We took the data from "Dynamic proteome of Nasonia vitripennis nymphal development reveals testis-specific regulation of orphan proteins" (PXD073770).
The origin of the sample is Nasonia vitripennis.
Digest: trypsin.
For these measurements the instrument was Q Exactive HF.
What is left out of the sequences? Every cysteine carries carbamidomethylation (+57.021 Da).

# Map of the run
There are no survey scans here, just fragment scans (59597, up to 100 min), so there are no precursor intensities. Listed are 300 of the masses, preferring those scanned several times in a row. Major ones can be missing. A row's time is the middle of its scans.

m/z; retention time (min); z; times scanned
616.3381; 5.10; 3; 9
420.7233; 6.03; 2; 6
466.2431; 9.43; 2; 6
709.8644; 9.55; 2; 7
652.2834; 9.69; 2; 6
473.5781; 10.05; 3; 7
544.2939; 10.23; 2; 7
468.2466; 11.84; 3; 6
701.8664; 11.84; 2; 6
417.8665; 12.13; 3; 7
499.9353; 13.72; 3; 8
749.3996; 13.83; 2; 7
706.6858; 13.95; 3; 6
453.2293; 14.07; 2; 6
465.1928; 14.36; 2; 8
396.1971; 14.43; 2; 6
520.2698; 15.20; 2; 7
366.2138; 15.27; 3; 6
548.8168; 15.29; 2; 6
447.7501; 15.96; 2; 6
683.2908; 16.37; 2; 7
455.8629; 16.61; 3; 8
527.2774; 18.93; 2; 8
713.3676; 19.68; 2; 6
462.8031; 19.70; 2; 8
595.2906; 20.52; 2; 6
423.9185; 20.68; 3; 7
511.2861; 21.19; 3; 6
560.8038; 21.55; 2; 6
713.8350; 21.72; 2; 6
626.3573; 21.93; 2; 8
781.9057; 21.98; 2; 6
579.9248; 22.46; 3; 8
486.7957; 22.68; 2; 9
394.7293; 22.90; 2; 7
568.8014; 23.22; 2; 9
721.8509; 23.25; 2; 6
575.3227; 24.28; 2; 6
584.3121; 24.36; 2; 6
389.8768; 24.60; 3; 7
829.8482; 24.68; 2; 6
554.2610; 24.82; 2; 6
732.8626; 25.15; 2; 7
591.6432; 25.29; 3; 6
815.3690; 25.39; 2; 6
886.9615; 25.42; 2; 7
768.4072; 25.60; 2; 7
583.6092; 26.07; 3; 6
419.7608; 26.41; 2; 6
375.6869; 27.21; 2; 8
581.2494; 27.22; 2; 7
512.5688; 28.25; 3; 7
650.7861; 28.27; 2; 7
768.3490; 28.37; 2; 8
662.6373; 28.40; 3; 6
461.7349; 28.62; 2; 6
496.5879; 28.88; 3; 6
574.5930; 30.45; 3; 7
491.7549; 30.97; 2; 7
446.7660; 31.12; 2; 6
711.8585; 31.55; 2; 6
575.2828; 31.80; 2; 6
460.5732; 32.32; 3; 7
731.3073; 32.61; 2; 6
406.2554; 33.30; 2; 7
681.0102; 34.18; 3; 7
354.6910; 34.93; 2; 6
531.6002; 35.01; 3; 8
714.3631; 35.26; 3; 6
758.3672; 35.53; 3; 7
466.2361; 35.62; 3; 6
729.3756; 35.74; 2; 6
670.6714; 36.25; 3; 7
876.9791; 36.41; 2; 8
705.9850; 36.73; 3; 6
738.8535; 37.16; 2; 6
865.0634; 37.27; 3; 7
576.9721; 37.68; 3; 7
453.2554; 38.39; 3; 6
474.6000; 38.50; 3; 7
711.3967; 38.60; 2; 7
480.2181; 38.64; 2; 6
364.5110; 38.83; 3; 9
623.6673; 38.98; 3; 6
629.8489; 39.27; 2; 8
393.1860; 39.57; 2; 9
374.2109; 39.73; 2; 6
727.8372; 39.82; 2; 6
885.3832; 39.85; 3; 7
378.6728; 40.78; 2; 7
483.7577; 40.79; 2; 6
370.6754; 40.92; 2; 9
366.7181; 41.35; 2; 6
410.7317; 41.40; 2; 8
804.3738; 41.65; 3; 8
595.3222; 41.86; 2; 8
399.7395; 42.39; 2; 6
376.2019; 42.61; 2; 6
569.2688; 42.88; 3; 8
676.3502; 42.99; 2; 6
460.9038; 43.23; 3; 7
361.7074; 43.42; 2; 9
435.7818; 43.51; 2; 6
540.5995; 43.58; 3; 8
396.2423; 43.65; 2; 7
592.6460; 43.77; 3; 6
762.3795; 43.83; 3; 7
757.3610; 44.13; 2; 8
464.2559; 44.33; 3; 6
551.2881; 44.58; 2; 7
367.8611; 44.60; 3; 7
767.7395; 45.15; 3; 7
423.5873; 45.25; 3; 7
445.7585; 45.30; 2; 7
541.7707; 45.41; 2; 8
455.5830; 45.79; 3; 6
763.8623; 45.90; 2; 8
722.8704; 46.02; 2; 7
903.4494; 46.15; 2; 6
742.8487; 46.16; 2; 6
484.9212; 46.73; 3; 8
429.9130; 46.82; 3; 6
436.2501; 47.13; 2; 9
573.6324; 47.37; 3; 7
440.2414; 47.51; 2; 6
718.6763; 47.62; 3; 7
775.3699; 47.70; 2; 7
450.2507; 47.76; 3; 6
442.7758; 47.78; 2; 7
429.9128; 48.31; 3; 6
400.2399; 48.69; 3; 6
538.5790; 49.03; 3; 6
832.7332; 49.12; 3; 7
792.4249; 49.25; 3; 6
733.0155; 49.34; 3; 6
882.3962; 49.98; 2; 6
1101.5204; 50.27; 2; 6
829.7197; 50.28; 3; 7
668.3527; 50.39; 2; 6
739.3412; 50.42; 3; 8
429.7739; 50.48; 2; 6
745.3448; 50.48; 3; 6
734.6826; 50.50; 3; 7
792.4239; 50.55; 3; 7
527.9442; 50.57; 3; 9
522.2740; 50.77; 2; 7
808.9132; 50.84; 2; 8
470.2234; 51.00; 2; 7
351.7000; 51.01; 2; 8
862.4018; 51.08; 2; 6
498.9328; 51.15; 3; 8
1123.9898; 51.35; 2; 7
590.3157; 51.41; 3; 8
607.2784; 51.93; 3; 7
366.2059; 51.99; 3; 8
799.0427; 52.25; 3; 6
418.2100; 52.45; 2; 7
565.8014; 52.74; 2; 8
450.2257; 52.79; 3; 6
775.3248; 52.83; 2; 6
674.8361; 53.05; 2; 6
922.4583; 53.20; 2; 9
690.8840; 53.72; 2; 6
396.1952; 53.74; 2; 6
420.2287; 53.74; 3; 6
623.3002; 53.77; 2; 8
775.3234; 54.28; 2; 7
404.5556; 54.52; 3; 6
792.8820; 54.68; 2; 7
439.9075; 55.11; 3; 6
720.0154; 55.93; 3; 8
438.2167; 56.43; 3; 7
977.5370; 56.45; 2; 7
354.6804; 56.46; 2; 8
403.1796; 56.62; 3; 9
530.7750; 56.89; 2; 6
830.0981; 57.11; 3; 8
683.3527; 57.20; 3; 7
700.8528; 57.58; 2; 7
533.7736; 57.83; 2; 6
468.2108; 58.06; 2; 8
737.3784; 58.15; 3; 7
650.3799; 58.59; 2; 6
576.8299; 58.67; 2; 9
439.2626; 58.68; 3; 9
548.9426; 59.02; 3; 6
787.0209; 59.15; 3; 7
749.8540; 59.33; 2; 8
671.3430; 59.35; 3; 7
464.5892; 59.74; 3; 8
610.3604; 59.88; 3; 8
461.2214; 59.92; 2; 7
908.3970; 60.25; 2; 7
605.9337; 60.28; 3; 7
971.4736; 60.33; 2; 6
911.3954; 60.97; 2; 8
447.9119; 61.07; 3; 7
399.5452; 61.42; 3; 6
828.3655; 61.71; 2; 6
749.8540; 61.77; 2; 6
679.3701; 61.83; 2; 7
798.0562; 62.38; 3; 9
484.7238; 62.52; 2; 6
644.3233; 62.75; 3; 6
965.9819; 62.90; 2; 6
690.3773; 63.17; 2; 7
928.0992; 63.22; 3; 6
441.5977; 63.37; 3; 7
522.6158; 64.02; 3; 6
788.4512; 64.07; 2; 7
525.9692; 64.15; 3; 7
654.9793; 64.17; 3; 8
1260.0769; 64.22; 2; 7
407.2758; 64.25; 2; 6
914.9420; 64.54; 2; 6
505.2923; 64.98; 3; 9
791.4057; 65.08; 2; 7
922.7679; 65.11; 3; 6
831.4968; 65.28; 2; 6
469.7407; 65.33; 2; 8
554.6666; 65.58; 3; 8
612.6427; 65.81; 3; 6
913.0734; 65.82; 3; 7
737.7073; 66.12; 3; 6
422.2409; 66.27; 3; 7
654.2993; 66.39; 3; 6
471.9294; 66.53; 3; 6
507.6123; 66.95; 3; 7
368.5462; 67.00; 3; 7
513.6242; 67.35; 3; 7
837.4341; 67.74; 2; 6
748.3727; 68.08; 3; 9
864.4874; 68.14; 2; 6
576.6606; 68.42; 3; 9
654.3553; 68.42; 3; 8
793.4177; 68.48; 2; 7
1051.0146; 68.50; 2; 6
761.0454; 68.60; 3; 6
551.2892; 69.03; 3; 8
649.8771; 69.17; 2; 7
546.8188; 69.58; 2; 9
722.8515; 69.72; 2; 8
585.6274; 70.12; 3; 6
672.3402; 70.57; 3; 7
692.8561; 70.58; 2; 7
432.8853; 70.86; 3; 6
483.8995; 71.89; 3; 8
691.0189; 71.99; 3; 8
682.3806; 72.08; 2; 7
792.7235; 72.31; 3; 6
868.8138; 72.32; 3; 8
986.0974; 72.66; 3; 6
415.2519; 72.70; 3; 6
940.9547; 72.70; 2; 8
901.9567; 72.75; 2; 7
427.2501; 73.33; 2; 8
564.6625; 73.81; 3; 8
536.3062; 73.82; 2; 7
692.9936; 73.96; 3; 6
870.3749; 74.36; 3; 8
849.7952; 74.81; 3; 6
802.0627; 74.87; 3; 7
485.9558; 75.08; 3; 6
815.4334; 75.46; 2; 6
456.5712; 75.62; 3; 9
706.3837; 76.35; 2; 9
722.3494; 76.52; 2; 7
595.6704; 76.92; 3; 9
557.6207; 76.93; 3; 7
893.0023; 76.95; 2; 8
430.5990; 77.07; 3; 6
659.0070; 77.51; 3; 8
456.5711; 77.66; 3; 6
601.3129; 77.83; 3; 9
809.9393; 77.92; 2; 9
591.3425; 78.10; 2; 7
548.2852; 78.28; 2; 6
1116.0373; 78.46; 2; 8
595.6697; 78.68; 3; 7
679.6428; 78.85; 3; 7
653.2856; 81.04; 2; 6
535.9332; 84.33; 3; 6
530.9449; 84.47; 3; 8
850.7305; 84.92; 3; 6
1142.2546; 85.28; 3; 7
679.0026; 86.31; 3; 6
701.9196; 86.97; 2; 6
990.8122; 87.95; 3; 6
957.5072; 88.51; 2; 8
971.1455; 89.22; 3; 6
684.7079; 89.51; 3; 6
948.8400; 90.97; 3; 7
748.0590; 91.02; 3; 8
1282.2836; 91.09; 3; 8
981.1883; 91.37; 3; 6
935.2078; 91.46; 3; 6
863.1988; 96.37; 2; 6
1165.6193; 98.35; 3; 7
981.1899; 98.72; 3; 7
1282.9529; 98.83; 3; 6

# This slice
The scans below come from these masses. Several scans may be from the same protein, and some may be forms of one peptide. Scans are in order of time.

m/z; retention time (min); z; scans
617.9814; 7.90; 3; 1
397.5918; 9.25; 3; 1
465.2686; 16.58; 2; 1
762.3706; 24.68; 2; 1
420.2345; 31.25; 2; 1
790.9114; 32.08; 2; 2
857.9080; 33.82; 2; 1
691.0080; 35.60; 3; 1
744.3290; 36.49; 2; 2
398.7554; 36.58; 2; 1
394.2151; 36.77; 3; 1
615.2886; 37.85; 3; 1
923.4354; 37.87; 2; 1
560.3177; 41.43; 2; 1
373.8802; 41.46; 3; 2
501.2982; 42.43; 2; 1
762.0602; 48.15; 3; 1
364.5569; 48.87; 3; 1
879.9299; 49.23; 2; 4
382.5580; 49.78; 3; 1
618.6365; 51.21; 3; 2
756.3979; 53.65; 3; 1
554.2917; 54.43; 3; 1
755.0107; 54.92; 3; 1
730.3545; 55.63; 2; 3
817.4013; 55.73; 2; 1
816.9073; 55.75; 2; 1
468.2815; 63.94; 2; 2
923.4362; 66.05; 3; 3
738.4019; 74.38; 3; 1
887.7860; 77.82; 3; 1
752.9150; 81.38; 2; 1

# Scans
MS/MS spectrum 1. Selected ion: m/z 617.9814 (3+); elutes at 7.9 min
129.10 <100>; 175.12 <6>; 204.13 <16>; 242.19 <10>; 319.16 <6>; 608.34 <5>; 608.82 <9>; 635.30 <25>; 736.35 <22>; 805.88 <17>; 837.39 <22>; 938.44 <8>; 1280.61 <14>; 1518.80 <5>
Assigned peaks:
204.13: y2
319.16: y3
635.30: y6
736.35: y7
837.39: y8
938.44: y9
1280.61: y13
805.88: y16 2+
242.19: b2
129.10: y1-H2O
Proposed peptides:
1) LKSDKPSSATTTSTQDGK: good
Protein: [histone H3]-dimethyl-L-lysine(9) demethylase (A0A7M7HDP5)

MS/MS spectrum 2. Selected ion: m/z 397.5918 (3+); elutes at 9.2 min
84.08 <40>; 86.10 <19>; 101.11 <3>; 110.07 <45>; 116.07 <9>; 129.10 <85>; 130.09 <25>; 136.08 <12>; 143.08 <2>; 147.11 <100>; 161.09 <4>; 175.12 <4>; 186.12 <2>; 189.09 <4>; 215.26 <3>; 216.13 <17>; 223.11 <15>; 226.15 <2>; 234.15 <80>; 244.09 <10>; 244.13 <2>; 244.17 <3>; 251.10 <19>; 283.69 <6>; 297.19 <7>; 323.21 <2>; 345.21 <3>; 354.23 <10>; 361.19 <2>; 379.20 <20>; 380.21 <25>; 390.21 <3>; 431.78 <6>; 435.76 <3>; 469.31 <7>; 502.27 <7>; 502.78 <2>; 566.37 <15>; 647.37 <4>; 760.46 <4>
Assigned peaks:
147.11: y1
244.17: y2
469.31: y4
566.37: y5
283.69: y5 2+
431.78: y8 2+
216.13: b2
129.10: y1-H2O
130.09: y1-NH3
226.15: y2-H2O
101.11: a1
297.19: internal PAK
323.21: internal KPP
84.08: K-NH3 immonium
86.10: L/I immonium
Proposed peptides:
1) KSLPAKPPKPK: firm
Protein: H15 domain-containing protein (A0A7M7LNB5)

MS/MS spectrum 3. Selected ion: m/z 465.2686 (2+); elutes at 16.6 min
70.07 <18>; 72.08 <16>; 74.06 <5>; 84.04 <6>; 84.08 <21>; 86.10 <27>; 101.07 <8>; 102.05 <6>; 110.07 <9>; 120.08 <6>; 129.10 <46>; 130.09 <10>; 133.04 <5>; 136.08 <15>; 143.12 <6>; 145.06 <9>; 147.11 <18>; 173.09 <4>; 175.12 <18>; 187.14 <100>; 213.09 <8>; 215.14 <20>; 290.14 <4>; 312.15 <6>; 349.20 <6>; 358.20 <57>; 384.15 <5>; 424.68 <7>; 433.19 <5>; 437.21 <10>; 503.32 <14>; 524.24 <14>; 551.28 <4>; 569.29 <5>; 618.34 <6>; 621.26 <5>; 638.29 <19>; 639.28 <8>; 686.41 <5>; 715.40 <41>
Assigned peaks:
147.11: y1
503.32: y4
618.34: y5
715.40: y6
358.20: y6 2+
215.14: b2
129.10: y1-H2O
130.09: y1-NH3
349.20: y6-H2O 2+
74.06: a1
187.14: a2
213.09: internal PD
312.15: internal PDV
70.07: P immonium
72.08: V immonium
84.04: E-H2O immonium
84.08: K-NH3 immonium
86.10: L/I immonium
102.05: E immonium
Proposed peptides:
1) TIPDVKEK: firm
Protein: Phosphoglucomutase-2 (100117450, A0A7M7LLI5)

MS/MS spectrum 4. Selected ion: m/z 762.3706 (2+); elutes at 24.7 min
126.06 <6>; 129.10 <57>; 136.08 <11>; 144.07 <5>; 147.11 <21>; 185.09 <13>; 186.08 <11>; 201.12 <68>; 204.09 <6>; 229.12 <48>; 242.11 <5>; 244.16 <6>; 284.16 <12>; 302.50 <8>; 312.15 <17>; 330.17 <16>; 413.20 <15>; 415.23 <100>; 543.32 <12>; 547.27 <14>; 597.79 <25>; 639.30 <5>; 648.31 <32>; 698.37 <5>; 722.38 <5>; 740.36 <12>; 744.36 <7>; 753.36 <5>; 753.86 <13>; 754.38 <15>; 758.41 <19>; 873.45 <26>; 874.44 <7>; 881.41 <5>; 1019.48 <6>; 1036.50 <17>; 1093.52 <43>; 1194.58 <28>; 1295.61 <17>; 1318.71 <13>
Assigned peaks:
147.11: y1
415.23: y4
543.32: y5
758.41: y7
873.45: y8
1036.50: y9
1093.52: y10
547.27: y10 2+
1194.58: y11
597.79: y11 2+
1295.61: y12
648.31: y12 2+
229.12: b2
330.17: b3
129.10: y1-H2O
1019.48: y9-NH3
639.30: y12-H2O 2+
312.15: b3-H2O
413.20: b4-H2O
201.12: a2
753.36: p-H2O 2+
753.86: p-NH3 2+
136.08: Y immonium
Proposed peptides:
1) DLTTGYDNTKPGNK: firm
Protein: Phosphoglucomutase-2 (100117450, A0A7M7LLI5)

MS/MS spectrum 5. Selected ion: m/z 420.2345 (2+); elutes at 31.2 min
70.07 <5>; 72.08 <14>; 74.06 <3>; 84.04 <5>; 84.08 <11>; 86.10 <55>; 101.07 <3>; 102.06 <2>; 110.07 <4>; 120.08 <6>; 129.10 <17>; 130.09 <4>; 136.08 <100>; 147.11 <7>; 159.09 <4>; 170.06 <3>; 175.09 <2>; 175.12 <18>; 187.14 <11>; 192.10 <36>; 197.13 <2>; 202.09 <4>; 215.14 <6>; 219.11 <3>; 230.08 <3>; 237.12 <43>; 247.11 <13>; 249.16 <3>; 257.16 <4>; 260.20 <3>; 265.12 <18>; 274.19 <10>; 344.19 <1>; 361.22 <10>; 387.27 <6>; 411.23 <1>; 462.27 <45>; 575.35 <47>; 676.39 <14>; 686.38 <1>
Assigned peaks:
175.12: y1
274.19: y2
361.22: y3
462.27: y4
575.35: y5
676.39: y6
265.12: b2
257.16: y2-NH3
344.19: y3-NH3
247.11: b2-H2O
237.12: a2
411.23: p-H2O 2+
187.14: internal TI-CO
197.13: internal TI-H2O
215.14: internal TI
72.08: V immonium
74.06: T immonium
86.10: L/I immonium
136.08: Y immonium
Proposed peptides:
1) YTITSVR: firm
Protein: Phosphoglucomutase-2 (100117450, A0A7M7LLI5)

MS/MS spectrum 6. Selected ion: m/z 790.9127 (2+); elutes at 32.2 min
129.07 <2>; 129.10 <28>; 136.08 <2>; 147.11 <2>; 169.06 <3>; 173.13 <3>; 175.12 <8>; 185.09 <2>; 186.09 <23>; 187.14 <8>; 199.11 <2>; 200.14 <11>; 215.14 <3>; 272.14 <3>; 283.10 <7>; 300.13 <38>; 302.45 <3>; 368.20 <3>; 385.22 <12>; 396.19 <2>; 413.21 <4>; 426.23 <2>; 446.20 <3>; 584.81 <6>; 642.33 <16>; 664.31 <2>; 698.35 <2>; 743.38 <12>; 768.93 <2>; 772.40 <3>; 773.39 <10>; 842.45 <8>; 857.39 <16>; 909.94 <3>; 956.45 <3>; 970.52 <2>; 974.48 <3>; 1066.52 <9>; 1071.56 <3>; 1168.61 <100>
Assigned peaks:
175.12: y1
642.33: y6
743.38: y7
842.45: y8
970.52: y9
1071.56: y10
1168.61: y11
584.81: y11 2+
186.09: b2
300.13: b3
413.21: b4
169.06: b2-NH3
283.10: b3-NH3
396.19: b4-NH3
272.14: a3
385.22: a4
199.11: internal PT
426.23: internal NIPT
Proposed peptides:
1) GQNIPTQVTPQGNAR: firm
Protein: Calponin-homology (CH) domain-containing protein (A0A7M7QX94)

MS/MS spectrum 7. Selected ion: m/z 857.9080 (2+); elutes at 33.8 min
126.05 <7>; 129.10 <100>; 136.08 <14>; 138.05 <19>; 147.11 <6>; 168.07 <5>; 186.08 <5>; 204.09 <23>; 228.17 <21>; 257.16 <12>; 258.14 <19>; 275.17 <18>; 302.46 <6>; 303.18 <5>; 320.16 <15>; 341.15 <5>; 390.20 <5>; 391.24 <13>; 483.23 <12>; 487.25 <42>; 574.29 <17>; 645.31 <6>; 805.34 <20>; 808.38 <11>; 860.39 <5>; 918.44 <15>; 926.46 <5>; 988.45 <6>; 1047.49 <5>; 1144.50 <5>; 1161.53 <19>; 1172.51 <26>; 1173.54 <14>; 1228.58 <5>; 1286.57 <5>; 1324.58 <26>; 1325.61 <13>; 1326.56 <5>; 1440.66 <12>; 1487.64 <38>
Assigned peaks:
147.11: y1
275.17: y2
390.20: y3
487.25: y4
574.29: y5
645.31: y6
805.34: y7
918.44: y8
1047.49: y9
1161.53: y10
1324.58: y11
1487.64: y12
808.38: y13 2+
228.17: b2
391.24: b3
1228.58: b10
1325.61: b11
1440.66: b12
129.10: y1-H2O
257.16: y2-H2O
258.14: y2-NH3
1144.50: y10-NH3
341.15: internal PDQ
136.08: Y immonium
Proposed peptides:
1) VKYYNELCASPDQK: firm
Protein: Phosphoglucomutase-2 (100117450, A0A7M7LLI5)

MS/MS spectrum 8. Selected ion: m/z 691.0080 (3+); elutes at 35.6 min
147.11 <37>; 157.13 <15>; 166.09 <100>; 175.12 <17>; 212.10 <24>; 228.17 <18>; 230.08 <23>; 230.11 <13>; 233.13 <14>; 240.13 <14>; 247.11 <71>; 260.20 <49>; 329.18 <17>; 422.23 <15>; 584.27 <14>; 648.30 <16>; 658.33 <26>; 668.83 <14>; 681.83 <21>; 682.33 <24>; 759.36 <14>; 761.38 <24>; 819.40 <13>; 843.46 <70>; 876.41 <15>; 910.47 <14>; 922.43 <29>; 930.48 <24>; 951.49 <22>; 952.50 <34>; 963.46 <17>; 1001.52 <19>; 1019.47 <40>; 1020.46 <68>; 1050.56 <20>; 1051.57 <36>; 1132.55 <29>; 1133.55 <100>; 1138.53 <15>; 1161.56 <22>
Against scan 7, this peptide measures about 356.20 Da heavier. Shared peaks include scan 7's b2 and y1. Shifted by that mass: that scan's y4 to 843.46 (y7 here), y5 to 930.48 (y8 here), y6 to 1001.52 (y9 here), y7 to 1161.56 (y10 here).
Assigned peaks:
147.11: y1
260.20: y2
843.46: y7
422.23: y7 2+
930.48: y8
1001.52: y9
1161.56: y10
759.36: y13 2+
922.43: y15 2+
228.17: b2
910.47: b7
584.27: internal PDQKD
Proposed peptides:
1) VKYYNELCASPDQKDLK: firm
Protein: Phosphoglucomutase-2 (100117450, A0A7M7LLI5)

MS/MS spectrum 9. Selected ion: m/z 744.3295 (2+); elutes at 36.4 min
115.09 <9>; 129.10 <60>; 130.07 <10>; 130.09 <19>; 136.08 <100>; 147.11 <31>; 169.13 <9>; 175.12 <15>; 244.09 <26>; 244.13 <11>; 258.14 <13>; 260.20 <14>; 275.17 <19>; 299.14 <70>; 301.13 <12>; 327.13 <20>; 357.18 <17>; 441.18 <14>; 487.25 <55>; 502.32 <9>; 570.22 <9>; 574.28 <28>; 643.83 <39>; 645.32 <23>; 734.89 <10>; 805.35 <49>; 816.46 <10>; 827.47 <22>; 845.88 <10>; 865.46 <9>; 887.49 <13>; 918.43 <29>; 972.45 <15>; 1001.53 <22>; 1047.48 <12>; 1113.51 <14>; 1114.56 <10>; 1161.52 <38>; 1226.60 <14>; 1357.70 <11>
Against scan 7, this peptide measures about 227.16 Da lighter. Shared peaks include scan 7's y2, y4, y5, y6, y7, y8, y9 and y10.
Assigned peaks:
147.11: y1
275.17: y2
487.25: y4
574.28: y5
645.32: y6
805.35: y7
918.43: y8
1047.48: y9
1161.52: y10
327.13: b2
441.18: b3
570.22: b4
129.10: y1-H2O
130.09: y1-NH3
258.14: y2-NH3
299.14: a2
244.09: internal NE
357.18: internal NEL
136.08: Y immonium
Proposed peptides:
1) YYNELCASPDQK: firm
Protein: Phosphoglucomutase-2 (100117450, A0A7M7LLI5)
Likely interfering peptide: KDQINAAQDELIK (2+), giving b2 244.13, y2 260.20, y4 502.32, y9 1001.53, b10 1113.51, b11 1226.60, y12 1357.70

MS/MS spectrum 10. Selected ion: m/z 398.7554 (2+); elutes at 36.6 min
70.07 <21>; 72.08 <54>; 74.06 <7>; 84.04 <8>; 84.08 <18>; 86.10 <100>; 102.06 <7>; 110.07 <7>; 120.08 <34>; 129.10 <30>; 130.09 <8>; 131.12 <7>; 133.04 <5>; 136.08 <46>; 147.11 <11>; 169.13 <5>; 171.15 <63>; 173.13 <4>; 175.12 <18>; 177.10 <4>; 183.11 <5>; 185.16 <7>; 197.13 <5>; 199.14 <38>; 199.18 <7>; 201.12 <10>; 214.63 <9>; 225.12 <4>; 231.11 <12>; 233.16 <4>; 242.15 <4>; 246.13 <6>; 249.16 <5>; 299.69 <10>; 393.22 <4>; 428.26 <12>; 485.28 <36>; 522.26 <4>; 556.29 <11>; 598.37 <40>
Assigned peaks:
175.12: y1
428.26: y4
214.63: y4 2+
485.28: y5
598.37: y6
299.69: y6 2+
199.14: b2
171.15: a2
169.13: internal PV-CO
197.13: internal PV
70.07: P immonium
72.08: V immonium
86.10: L/I immonium
Proposed peptides:
1) VVIGPVGR: tentative
Protein: Calponin-homology (CH) domain-containing protein (A0A7M7QX94), if the peptide is right

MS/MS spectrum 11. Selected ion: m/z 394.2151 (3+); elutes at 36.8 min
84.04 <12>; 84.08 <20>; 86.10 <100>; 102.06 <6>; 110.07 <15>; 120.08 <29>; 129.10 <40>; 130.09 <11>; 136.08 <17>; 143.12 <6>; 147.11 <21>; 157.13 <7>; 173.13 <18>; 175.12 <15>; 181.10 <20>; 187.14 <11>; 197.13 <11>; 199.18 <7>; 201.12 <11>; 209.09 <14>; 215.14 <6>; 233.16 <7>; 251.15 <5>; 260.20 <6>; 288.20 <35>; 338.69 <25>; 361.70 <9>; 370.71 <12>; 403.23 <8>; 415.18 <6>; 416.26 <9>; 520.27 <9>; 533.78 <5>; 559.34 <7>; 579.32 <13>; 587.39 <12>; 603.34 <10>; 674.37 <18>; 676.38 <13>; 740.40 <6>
Assigned peaks:
175.12: y1
288.20: y2
403.23: y3
603.34: y5
740.40: y6
370.71: y6 2+
361.70: y6-H2O 2+
209.09: b2-H2O
102.06: a1
84.04: E-H2O immonium
86.10: L/I immonium
110.07: H immonium
Proposed peptides:
1) EPTIHTVDLR: firm
Protein: Calponin-homology (CH) domain-containing protein (A0A7M7QX94)

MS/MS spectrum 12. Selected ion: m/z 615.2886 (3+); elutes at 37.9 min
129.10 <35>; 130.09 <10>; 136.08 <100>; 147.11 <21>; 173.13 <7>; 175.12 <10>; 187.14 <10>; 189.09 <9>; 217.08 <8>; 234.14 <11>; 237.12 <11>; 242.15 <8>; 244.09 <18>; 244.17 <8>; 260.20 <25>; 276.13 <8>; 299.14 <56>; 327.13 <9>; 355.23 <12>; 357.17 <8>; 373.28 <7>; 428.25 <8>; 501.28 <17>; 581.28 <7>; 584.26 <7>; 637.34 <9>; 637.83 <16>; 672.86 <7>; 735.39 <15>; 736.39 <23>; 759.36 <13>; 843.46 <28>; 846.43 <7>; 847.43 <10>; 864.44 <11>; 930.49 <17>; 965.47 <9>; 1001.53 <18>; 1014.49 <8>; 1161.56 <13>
Against scan 8, this peptide measures about 227.16 Da lighter. Shared peaks include scan 8's y1, y2, y7, y8, y9, y10 and y13 2+.
Assigned peaks:
147.11: y1
260.20: y2
843.46: y7
930.49: y8
1001.53: y9
1161.56: y10
581.28: y10 2+
637.83: y11 2+
759.36: y13 2+
327.13: b2
129.10: y1-H2O
130.09: y1-NH3
299.14: a2
244.09: internal NE
357.17: internal NEL
584.26: internal PDQKD
136.08: Y immonium
Proposed peptides:
1) YYNELCASPDQKDLK: firm
Protein: Phosphoglucomutase-2 (100117450, A0A7M7LLI5)

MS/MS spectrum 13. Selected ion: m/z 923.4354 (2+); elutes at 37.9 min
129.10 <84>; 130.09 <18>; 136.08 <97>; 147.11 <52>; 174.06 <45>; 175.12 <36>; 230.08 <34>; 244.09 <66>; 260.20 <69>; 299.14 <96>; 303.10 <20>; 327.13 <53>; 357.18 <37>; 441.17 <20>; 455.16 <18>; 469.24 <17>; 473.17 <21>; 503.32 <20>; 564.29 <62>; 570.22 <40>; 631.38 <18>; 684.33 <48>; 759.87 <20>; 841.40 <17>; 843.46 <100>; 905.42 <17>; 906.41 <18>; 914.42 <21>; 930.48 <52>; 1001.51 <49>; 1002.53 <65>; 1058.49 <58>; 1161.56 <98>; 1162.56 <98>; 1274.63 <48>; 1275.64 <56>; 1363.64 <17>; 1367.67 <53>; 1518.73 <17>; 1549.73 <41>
Assigned peaks:
147.11: y1
260.20: y2
503.32: y4
631.38: y5
843.46: y7
930.48: y8
1001.51: y9
1274.63: y11
327.13: b2
441.17: b3
570.22: b4
129.10: y1-H2O
130.09: y1-NH3
299.14: a2
244.09: internal NE
357.18: internal NEL
469.24: internal PDQK
136.08: Y immonium
1275.64: y11 iso1
Proposed peptides:
1) YYNELCASPDQKDLK isolated at M+2: firm
Protein: Phosphoglucomutase-2 (100117450, A0A7M7LLI5)

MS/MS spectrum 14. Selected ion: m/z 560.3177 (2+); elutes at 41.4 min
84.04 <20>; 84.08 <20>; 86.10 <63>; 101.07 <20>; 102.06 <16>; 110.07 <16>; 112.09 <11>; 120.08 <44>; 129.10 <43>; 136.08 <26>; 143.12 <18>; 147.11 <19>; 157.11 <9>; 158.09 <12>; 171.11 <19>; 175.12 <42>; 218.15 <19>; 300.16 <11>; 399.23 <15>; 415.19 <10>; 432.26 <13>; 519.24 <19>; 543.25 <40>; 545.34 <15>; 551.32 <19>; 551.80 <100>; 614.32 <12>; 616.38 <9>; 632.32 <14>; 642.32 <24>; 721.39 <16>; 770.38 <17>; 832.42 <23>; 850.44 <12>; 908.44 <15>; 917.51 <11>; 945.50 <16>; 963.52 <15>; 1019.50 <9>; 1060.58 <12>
Assigned peaks:
175.12: y1
721.39: y7
850.44: y8
963.52: y9
399.23: b3
832.42: b8
945.50: b9
157.11: y1-H2O
158.09: y1-NH3
917.51: a9
551.32: p-H2O 2+
551.80: p-NH3 2+
143.12: internal GL-CO
171.11: internal GL
84.04: E-H2O immonium
86.10: L/I immonium
102.06: E immonium
112.09: R-NH3 immonium
120.08: F immonium
Proposed peptides:
1) RLEFGTAGLR: firm
Protein: Phosphoglucomutase-2 (100117450, A0A7M7LLI5)

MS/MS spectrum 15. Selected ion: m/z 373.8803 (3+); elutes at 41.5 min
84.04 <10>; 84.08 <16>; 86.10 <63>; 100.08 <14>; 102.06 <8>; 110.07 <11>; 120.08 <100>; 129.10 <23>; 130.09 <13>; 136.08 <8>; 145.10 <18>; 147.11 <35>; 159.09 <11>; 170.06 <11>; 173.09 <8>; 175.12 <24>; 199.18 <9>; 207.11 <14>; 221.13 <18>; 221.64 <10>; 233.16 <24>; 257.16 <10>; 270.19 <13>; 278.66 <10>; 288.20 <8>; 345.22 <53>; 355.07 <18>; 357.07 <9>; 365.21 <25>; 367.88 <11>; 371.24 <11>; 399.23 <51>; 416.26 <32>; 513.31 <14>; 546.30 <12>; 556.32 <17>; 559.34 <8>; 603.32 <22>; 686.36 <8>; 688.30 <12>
Assigned peaks:
175.12: y1
288.20: y2
345.22: y3
416.26: y4
270.19: b2
399.23: b3
546.30: b4
603.32: b5
556.32: y6-H2O
278.66: y6-H2O 2+
686.36: b6-H2O
371.24: a3
367.88: p-H2O 3+
145.10: internal TA-CO
173.09: internal TA
84.04: E-H2O immonium
86.10: L/I immonium
102.06: E immonium
120.08: F immonium
Proposed peptides:
1) RLEFGTAGLR: firm
Protein: Phosphoglucomutase-2 (100117450, A0A7M7LLI5)

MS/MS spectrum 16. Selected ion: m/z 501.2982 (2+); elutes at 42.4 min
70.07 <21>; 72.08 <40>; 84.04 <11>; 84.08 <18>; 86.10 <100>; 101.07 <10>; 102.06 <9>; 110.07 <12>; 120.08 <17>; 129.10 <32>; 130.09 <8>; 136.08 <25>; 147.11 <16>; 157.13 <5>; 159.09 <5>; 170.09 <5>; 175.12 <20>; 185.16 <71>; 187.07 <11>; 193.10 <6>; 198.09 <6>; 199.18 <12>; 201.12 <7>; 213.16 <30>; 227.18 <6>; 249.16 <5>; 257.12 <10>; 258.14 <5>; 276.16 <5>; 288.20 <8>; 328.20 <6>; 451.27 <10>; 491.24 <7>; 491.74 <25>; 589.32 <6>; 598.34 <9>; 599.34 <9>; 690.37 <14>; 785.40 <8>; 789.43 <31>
Assigned peaks:
147.11: y1
276.16: y2
589.32: y5
690.37: y6
789.43: y7
213.16: b2
129.10: y1-H2O
130.09: y1-NH3
258.14: y2-H2O
185.16: a2
201.12: internal VT
72.08: V immonium
84.04: E-H2O immonium
84.08: K-NH3 immonium
86.10: L/I immonium
102.06: E immonium
Proposed peptides:
1) VIVTEALEK: firm
Protein: Calponin-homology (CH) domain-containing protein (A0A7M7QX94)

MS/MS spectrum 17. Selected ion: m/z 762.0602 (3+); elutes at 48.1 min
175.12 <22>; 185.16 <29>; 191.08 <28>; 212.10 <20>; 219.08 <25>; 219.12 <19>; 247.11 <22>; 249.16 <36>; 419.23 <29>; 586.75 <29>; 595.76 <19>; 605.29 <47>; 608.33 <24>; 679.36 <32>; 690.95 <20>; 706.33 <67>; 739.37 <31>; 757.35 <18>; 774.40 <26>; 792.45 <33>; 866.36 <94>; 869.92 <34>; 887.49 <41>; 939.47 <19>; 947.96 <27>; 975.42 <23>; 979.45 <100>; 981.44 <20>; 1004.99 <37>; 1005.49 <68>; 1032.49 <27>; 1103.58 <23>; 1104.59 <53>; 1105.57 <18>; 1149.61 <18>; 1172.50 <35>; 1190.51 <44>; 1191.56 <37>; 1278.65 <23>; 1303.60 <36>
Assigned peaks:
608.33: y6
679.36: y7
792.45: y8
939.47: y9
1005.49: y19-H2O 2+
Proposed peptides:
1) VRKPDANIADTYM[Oxidation]LASTVSSK isolated at M+1: tentative
Protein: Phosphoglucomutase-2 (100117450, A0A7M7LLI5), if the peptide is right

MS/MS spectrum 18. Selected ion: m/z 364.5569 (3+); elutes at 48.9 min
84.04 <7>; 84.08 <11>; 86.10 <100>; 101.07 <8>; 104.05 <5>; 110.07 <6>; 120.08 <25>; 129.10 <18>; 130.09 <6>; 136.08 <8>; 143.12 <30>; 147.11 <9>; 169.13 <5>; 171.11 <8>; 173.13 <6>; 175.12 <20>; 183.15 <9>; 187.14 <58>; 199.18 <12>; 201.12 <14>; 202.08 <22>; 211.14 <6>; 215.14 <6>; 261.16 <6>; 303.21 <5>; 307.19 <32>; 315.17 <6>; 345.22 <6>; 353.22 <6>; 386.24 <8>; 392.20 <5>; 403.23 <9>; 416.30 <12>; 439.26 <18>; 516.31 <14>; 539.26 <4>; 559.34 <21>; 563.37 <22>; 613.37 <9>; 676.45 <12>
Assigned peaks:
175.12: y1
303.21: y2
416.30: y3
563.37: y4
676.45: y5
439.26: y7 2+
215.14: b2
187.14: a2
173.13: internal LS-CO
201.12: internal LS
202.08: internal SN
315.17: internal LSN
84.08: K-NH3 immonium
86.10: L/I immonium
120.08: F immonium
Proposed peptides:
1) TLSNLFLKR: firm
Protein: Phosphoglucomutase-2 (100117450, A0A7M7LLI5)

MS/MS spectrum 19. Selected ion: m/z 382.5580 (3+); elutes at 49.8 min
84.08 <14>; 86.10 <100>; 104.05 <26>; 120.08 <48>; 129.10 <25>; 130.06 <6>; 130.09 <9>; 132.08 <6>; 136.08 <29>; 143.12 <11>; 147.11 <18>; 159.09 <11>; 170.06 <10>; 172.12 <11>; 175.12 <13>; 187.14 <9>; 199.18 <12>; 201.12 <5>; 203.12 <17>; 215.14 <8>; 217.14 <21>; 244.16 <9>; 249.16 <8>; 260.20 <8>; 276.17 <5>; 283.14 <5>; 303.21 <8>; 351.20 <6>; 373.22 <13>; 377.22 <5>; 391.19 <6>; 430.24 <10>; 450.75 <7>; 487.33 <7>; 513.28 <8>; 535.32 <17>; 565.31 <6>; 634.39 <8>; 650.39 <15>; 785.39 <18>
Assigned peaks:
147.11: y1
260.20: y2
129.10: y1-H2O
130.09: y1-NH3
84.08: K-NH3 immonium
86.10: L/I immonium
104.05: M immonium
Proposed peptides:
1) TDKIPMISIK: tentative
2) IAEMLTNLLK: speculative
Protein: Ubiquitin-like domain-containing protein (100121556, A0A7M7G5N4), if the peptide is right

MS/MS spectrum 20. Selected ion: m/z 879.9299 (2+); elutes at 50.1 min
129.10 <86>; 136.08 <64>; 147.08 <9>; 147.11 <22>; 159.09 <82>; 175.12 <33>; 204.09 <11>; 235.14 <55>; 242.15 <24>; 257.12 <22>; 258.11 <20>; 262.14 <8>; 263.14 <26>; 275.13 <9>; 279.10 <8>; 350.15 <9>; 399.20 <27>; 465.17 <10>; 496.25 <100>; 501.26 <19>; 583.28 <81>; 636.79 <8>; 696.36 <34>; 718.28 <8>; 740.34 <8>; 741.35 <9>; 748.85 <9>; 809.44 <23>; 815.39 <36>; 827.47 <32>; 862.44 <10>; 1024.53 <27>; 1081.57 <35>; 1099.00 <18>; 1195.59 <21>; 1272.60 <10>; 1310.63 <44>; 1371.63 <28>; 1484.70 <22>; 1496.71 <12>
Assigned peaks:
147.11: y1
262.14: y2
399.20: y3
496.25: y4
583.28: y5
696.36: y6
809.44: y7
1024.53: y9
1081.57: y10
1195.59: y11
1310.63: y12
1496.71: y13
748.85: y13 2+
263.14: b2
129.10: y1-H2O
740.34: y13-NH3 2+
718.28: b6-NH3
235.14: a2
242.15: internal QI
350.15: internal YW
465.17: internal YWD
136.08: Y immonium
159.09: W immonium
Proposed peptides:
1) VYWDNGSQIISPHDK: firm
Protein: Phosphoglucomutase-2 (100117450, A0A7M7LLI5)

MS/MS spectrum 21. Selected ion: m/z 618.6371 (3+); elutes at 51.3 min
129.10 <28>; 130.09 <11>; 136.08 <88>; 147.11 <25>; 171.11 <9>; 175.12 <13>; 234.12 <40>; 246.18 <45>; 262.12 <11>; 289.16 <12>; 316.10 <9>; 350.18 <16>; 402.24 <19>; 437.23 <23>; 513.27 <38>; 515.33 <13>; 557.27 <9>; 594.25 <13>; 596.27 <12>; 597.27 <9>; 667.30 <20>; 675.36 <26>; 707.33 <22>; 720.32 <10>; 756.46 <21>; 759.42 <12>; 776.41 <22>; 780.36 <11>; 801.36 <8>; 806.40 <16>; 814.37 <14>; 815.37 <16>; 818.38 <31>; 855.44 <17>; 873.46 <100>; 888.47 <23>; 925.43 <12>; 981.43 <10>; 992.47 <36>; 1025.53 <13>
Assigned peaks:
175.12: y1
289.16: y3
402.24: y4
515.33: y5
675.36: y6
776.41: y7
873.46: y8
437.23: y8 2+
262.12: b2
818.38: b8
981.43: b9
855.44: y8-H2O
801.36: b8-NH3
234.12: a2
171.11: internal LG
136.08: Y immonium
Proposed peptides:
1) NFGGKENAYPTCILGGR: firm
Protein: Phosphoglucomutase-2 (100117450, A0A7M7LLI5)

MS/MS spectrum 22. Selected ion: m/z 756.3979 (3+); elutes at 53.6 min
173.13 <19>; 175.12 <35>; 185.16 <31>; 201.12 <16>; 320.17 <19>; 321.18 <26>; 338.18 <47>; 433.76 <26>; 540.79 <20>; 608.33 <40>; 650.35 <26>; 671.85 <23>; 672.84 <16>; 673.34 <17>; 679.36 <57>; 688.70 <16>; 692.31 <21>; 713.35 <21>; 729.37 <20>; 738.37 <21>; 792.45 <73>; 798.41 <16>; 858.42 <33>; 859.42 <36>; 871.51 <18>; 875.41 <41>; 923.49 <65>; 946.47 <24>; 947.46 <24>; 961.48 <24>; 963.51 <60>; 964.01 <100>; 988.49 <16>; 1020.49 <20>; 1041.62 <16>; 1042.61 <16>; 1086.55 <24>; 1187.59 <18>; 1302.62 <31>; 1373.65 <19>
Assigned peaks:
321.18: y3
608.33: y6
679.36: y7
792.45: y8
923.49: y9
1086.55: y10
1187.59: y11
1302.62: y12
1373.65: y13
540.79: b10 2+
672.84: b12 2+
738.37: b13 2+
650.35: b6-NH3
729.37: b13-H2O 2+
Proposed peptides:
1) VRKPDANIADTYMLASTVSSK: good
Protein: Phosphoglucomutase-2 (100117450, A0A7M7LLI5)

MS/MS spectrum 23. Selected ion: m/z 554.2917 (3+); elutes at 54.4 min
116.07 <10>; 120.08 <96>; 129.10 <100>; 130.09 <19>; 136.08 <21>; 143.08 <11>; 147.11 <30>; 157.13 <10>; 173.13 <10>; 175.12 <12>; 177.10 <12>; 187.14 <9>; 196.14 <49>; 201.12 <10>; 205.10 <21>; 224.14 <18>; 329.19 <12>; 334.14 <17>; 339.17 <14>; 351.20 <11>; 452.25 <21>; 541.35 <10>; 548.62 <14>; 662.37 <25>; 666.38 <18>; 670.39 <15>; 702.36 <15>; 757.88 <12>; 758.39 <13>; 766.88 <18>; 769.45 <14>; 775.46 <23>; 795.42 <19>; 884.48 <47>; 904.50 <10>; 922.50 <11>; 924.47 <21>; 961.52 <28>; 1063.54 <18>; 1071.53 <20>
Assigned peaks:
147.11: y1
351.20: y3
452.25: y4
666.38: y6
795.42: y7
924.47: y8
1071.53: y9
702.36: y12 2+
766.88: y13 2+
757.88: b13 2+
129.10: y1-H2O
130.09: y1-NH3
548.62: p-NH3 3+
334.14: internal EGF
120.08: F immonium
758.39: b13 2+ iso1
Proposed peptides:
1) KEGFKFEETLTGFK: firm
Protein: Phosphoglucomutase-2 (100117450, A0A7M7LLI5)

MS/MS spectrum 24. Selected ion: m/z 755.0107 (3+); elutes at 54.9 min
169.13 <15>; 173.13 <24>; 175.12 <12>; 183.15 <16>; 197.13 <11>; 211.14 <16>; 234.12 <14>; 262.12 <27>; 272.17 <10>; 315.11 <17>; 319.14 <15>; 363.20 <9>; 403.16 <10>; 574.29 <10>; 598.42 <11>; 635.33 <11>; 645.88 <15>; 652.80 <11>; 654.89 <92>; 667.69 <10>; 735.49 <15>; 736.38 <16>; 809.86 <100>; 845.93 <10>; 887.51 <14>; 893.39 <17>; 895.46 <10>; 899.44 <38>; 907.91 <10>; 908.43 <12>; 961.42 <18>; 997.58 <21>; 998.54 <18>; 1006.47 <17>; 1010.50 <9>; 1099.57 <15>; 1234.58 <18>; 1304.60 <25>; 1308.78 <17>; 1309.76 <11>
Assigned peaks:
175.12: y1
363.20: y3
961.42: y8
1304.60: y11
652.80: y11 2+
809.86: y14 2+
907.91: y16 2+
262.12: b2
319.14: b3
234.12: a2
315.11: internal PGC
Proposed peptides:
1) FNGEPVPGCPFVCHVSDTSR isolated at M+1: good
Protein: Calponin-homology (CH) domain-containing protein (A0A7M7QX94)

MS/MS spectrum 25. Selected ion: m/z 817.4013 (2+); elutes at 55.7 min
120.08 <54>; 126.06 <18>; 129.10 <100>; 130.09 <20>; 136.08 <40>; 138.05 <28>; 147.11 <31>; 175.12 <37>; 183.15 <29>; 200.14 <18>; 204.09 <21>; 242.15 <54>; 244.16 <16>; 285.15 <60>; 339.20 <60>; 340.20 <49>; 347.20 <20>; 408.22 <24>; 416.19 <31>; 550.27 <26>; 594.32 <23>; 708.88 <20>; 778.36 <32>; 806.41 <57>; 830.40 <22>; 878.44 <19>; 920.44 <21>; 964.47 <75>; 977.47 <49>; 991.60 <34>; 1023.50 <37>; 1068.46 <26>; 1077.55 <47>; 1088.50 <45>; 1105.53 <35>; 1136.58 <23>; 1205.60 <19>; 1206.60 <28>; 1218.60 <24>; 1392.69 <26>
Assigned peaks:
175.12: y1
347.20: y3
778.36: y8
964.47: y10
1077.55: y11
1205.60: y12
1206.60: y12 iso1
Proposed peptides:
1) GCPLQISVSSAADATR isolated at M+1: tentative
2) GCPLQ[Deamidated]ISVSSAADATR: tentative
Protein: Calponin-homology (CH) domain-containing protein (A0A7M7QX94)

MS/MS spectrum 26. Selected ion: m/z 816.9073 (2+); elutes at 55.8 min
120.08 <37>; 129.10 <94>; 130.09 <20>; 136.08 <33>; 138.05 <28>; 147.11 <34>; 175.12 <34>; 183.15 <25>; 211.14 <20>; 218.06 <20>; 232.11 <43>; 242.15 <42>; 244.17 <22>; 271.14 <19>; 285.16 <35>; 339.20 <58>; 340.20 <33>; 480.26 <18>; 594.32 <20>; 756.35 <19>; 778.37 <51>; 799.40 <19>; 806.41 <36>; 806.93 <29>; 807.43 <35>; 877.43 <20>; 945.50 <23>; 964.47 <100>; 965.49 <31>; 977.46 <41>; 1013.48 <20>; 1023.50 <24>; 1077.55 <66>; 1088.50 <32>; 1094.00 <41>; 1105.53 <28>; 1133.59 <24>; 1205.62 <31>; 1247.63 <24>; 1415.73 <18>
Assigned peaks:
175.12: y1
778.37: y8
877.43: y9
964.47: y10
1077.55: y11
1205.62: y12
1415.73: y14
218.06: b2
339.20: internal PLQ
Proposed peptides:
1) GCPLQISVSSAADATR: good
Protein: Calponin-homology (CH) domain-containing protein (A0A7M7QX94)

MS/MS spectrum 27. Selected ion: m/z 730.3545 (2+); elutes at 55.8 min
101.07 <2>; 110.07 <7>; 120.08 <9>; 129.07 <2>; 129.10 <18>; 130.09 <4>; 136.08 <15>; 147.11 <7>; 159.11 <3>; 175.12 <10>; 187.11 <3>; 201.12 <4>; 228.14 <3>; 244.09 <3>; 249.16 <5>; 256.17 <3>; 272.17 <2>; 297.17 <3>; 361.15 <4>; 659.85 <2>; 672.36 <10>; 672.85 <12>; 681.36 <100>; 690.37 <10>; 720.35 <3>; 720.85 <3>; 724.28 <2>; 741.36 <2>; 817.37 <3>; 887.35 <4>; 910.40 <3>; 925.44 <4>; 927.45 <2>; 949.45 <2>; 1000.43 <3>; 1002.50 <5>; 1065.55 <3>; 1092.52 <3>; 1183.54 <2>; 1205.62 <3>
Assigned peaks:
175.12: y1
925.44: y8
101.07: a1
720.35: p-H2O 2+
720.85: p-NH3 2+
120.08: F immonium
136.08: Y immonium
Proposed peptides:
1) QQYLNSDSSFLR isolated at M+2: speculative
2) TVYGM[Oxidation]TVTAGTNTK: speculative
Protein: Calponin-homology (CH) domain-containing protein (A0A7M7QX94), if the peptide is right

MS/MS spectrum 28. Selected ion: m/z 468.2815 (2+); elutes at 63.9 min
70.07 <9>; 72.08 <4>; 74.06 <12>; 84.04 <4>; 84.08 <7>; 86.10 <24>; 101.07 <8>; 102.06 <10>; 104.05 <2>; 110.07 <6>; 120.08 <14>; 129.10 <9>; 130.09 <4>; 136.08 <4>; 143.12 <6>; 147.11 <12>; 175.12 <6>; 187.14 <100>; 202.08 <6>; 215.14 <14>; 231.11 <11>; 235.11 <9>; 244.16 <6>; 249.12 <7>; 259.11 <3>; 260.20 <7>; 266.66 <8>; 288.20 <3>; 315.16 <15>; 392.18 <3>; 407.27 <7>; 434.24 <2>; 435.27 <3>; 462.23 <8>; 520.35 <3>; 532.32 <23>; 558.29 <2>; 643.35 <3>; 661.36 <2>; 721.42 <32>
Against scan 18, the neutral mass is about 156.10 Da lighter. Recurring here: scan 18's b2. Moved by the same mass: scan 18's y2 to 147.11 (y1 here), y3 to 260.20 (y2 here), y4 to 407.27 (y3 here), y5 to 520.35 (y4 here).
Assigned peaks:
147.11: y1
260.20: y2
407.27: y3
520.35: y4
721.42: y6
215.14: b2
129.10: y1-H2O
130.09: y1-NH3
74.06: a1
187.14: a2
202.08: internal SN
315.16: internal LSN
462.23: internal SNLF
84.08: K-NH3 immonium
86.10: L/I immonium
120.08: F immonium
Proposed peptides:
1) TLSNLFLK: firm
Protein: Phosphoglucomutase-2 (100117450, A0A7M7LLI5)

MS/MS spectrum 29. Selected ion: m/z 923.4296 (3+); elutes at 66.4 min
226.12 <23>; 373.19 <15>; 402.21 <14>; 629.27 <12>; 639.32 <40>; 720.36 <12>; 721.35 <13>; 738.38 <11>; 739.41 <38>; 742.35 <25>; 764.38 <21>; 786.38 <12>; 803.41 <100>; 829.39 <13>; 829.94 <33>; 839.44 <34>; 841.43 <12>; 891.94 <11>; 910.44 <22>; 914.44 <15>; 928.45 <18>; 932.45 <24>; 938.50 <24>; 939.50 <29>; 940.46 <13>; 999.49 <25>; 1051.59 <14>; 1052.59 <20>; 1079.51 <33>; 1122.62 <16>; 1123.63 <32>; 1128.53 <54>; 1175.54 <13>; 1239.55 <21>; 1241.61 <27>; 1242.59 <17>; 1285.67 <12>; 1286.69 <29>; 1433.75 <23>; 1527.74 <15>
Assigned peaks: no ion series assigned
Proposed peptides: unknown
Part of the spectrum fits: AYHEQLSVAEITNACFEPANQM[Oxidation]VK (3+), giving b5 629.27, b6 742.35, y7 803.41, b8 928.45, y8 932.45, b9 999.49, y9 1079.51, b10 1128.53, y10 1239.55, b14 1527.74

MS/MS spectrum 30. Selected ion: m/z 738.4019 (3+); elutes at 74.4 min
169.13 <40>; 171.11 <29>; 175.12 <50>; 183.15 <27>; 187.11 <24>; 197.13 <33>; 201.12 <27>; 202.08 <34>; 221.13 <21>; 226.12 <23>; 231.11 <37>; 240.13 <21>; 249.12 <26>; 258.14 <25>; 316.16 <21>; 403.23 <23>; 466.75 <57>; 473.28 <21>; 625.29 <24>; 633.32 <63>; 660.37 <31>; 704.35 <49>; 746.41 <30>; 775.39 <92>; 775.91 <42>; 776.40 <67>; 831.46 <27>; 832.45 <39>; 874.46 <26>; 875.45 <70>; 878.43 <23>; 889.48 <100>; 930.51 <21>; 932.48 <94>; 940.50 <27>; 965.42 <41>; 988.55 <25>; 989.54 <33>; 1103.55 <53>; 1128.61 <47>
Assigned peaks:
403.23: y4
831.46: y8
930.51: y9
889.48: y17 2+
187.11: b2
258.14: y2-NH3
832.45: y16-NH3 2+
316.16: b3-H2O
633.32: b12-NH3 2+
932.48: b18-NH3 2+
Proposed peptides:
1) VSFTPQEVGSHLVEVSIAGQK isolated at M+1: fair
Protein: Calponin-homology (CH) domain-containing protein (A0A7M7QX94), if the peptide is right

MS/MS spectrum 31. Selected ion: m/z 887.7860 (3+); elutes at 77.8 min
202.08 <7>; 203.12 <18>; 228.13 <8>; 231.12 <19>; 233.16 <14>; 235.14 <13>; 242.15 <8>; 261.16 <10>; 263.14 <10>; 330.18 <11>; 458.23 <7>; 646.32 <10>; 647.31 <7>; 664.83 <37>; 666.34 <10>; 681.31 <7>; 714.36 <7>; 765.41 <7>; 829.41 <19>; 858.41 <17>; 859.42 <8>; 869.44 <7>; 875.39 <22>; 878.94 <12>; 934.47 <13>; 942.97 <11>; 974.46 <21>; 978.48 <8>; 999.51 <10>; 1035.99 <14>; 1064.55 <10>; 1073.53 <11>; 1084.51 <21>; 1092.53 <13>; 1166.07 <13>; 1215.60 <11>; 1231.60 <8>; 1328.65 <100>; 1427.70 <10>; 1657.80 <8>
Assigned peaks:
681.31: y5
875.39: y7
974.46: y8
1073.53: y9
1231.60: y11
1328.65: y12
664.83: y12 2+
1427.70: y13
714.36: y13 2+
1657.80: y15
829.41: y15 2+
878.94: y16 2+
942.97: y17 2+
999.51: y18 2+
263.14: b2
934.47: y17-NH3 2+
646.32: b6-H2O
647.31: b6-NH3
235.14: a2
202.08: internal NS
228.13: internal QV
242.15: internal IQ
Proposed peptides:
1) VYNSSLIQVTEVPSAVVGHACQFR: firm
Protein: Calponin-homology (CH) domain-containing protein (A0A7M7QX94)

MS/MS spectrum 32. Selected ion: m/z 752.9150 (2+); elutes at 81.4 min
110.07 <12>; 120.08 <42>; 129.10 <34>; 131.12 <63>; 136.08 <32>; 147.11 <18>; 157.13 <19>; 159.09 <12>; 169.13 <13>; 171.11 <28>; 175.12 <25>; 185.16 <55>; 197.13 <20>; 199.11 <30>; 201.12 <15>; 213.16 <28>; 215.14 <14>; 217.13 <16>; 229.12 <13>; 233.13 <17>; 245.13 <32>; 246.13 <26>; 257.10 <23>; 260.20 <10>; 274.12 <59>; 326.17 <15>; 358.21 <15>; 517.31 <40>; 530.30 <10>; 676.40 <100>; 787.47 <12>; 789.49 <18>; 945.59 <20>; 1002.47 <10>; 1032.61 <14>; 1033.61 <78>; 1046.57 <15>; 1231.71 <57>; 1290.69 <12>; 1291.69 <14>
Assigned peaks:
147.11: y1
260.20: y2
676.40: y6
789.49: y7
1033.61: y9
517.31: y9 2+
1231.71: y11
274.12: b2
129.10: y1-H2O
246.13: a2
171.11: internal PT-CO
185.16: internal VL-CO
199.11: internal PT
213.16: internal VL
217.13: internal PF-CO
245.13: internal PF
358.21: internal PFI
530.30: internal PYGVL
120.08: F immonium
136.08: Y immonium
Proposed peptides:
1) LCPTPFIPYGVLK: firm
Protein: Phosphoglucomutase-2 (100117450, A0A7M7LLI5)

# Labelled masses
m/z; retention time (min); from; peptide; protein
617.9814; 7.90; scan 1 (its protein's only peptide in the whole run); LKSDKPSSATTTSTQDGK; [histone H3]-dimethyl-L-lysine(9) demethylase (A0A7M7HDP5) (rests on one peptide)
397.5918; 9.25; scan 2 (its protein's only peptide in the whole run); KSLPAKPPKPK; H15 domain-containing protein (A0A7M7LNB5) (rests on one peptide)
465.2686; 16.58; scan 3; TIPDVKEK; Phosphoglucomutase-2 (A0A7M7LLI5)
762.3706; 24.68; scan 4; DLTTGYDNTKPGNK; Phosphoglucomutase-2 (A0A7M7LLI5)
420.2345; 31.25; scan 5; YTITSVR; Phosphoglucomutase-2 (A0A7M7LLI5)
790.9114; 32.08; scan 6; GQNIPTQVTPQGNAR; Calponin-homology (CH) domain-containing protein (A0A7M7QX94)
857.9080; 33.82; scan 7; VKYYNELCASPDQK; Phosphoglucomutase-2 (A0A7M7LLI5)
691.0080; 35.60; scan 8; VKYYNELCASPDQKDLK; Phosphoglucomutase-2 (A0A7M7LLI5)
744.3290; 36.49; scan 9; YYNELCASPDQK; Phosphoglucomutase-2 (A0A7M7LLI5)
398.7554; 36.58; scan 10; VVIGPVGR (uncertain); Calponin-homology (CH) domain-containing protein (A0A7M7QX94), if the peptide is right
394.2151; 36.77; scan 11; EPTIHTVDLR; Calponin-homology (CH) domain-containing protein (A0A7M7QX94)
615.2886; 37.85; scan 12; YYNELCASPDQKDLK; Phosphoglucomutase-2 (A0A7M7LLI5)
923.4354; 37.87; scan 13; YYNELCASPDQKDLK isolated at M+2; Phosphoglucomutase-2 (A0A7M7LLI5)
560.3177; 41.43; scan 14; RLEFGTAGLR; Phosphoglucomutase-2 (A0A7M7LLI5)
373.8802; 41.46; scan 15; RLEFGTAGLR; Phosphoglucomutase-2 (A0A7M7LLI5)
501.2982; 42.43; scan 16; VIVTEALEK; Calponin-homology (CH) domain-containing protein (A0A7M7QX94)
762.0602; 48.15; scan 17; VRKPDANIADTYM[Oxidation]LASTVSSK isolated at M+1 (uncertain); Phosphoglucomutase-2 (A0A7M7LLI5), if the peptide is right
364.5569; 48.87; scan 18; TLSNLFLKR; Phosphoglucomutase-2 (A0A7M7LLI5)
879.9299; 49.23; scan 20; VYWDNGSQIISPHDK; Phosphoglucomutase-2 (A0A7M7LLI5)
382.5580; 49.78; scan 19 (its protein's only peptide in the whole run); TDKIPMISIK (uncertain); Ubiquitin-like domain-containing protein (A0A7M7G5N4), if the peptide is right (rests on one peptide)
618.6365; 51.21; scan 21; NFGGKENAYPTCILGGR; Phosphoglucomutase-2 (A0A7M7LLI5)
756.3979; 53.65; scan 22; VRKPDANIADTYMLASTVSSK; Phosphoglucomutase-2 (A0A7M7LLI5)
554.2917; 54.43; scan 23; KEGFKFEETLTGFK; Phosphoglucomutase-2 (A0A7M7LLI5)
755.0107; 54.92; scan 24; FNGEPVPGCPFVCHVSDTSR isolated at M+1; Calponin-homology (CH) domain-containing protein (A0A7M7QX94)
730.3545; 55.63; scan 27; QQYLNSDSSFLR isolated at M+2 (only a guess); Calponin-homology (CH) domain-containing protein (A0A7M7QX94), if the peptide is right
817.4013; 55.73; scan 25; GCPLQISVSSAADATR isolated at M+1 (uncertain); Calponin-homology (CH) domain-containing protein (A0A7M7QX94)
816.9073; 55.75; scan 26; GCPLQISVSSAADATR; Calponin-homology (CH) domain-containing protein (A0A7M7QX94)
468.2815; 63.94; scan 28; TLSNLFLK; Phosphoglucomutase-2 (A0A7M7LLI5)
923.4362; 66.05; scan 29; unknown; -
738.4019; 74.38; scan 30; VSFTPQEVGSHLVEVSIAGQK isolated at M+1 (uncertain); Calponin-homology (CH) domain-containing protein (A0A7M7QX94), if the peptide is right
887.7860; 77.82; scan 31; VYNSSLIQVTEVPSAVVGHACQFR; Calponin-homology (CH) domain-containing protein (A0A7M7QX94)
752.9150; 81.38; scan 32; LCPTPFIPYGVLK; Phosphoglucomutase-2 (A0A7M7LLI5)

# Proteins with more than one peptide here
- Scans 3, 4, 5, 7, 8, 9, 12, 13, 14, 15, 18, 20, 21, 22, 23, 28 and 32: 15 peptides of Phosphoglucomutase-2 (100117450, A0A7M7LLI5). These scans cover residues 44-61, 90-97, 133-145, 168-182, 352-372, 380-393, 489-526 and 559-575 of its 605 residues. Scan 17 may belong here too.
- Scans 6, 11, 16, 24, 25, 26 and 31: 6 peptides of Calponin-homology (CH) domain-containing protein (A0A7M7QX94). These scans cover residues 1214-1237, 1287-1306, 1434-1448, 1636-1645, 1666-1674 and 2650-2665 of its 2882 residues. Scans 10, 27 and 30 may belong here too.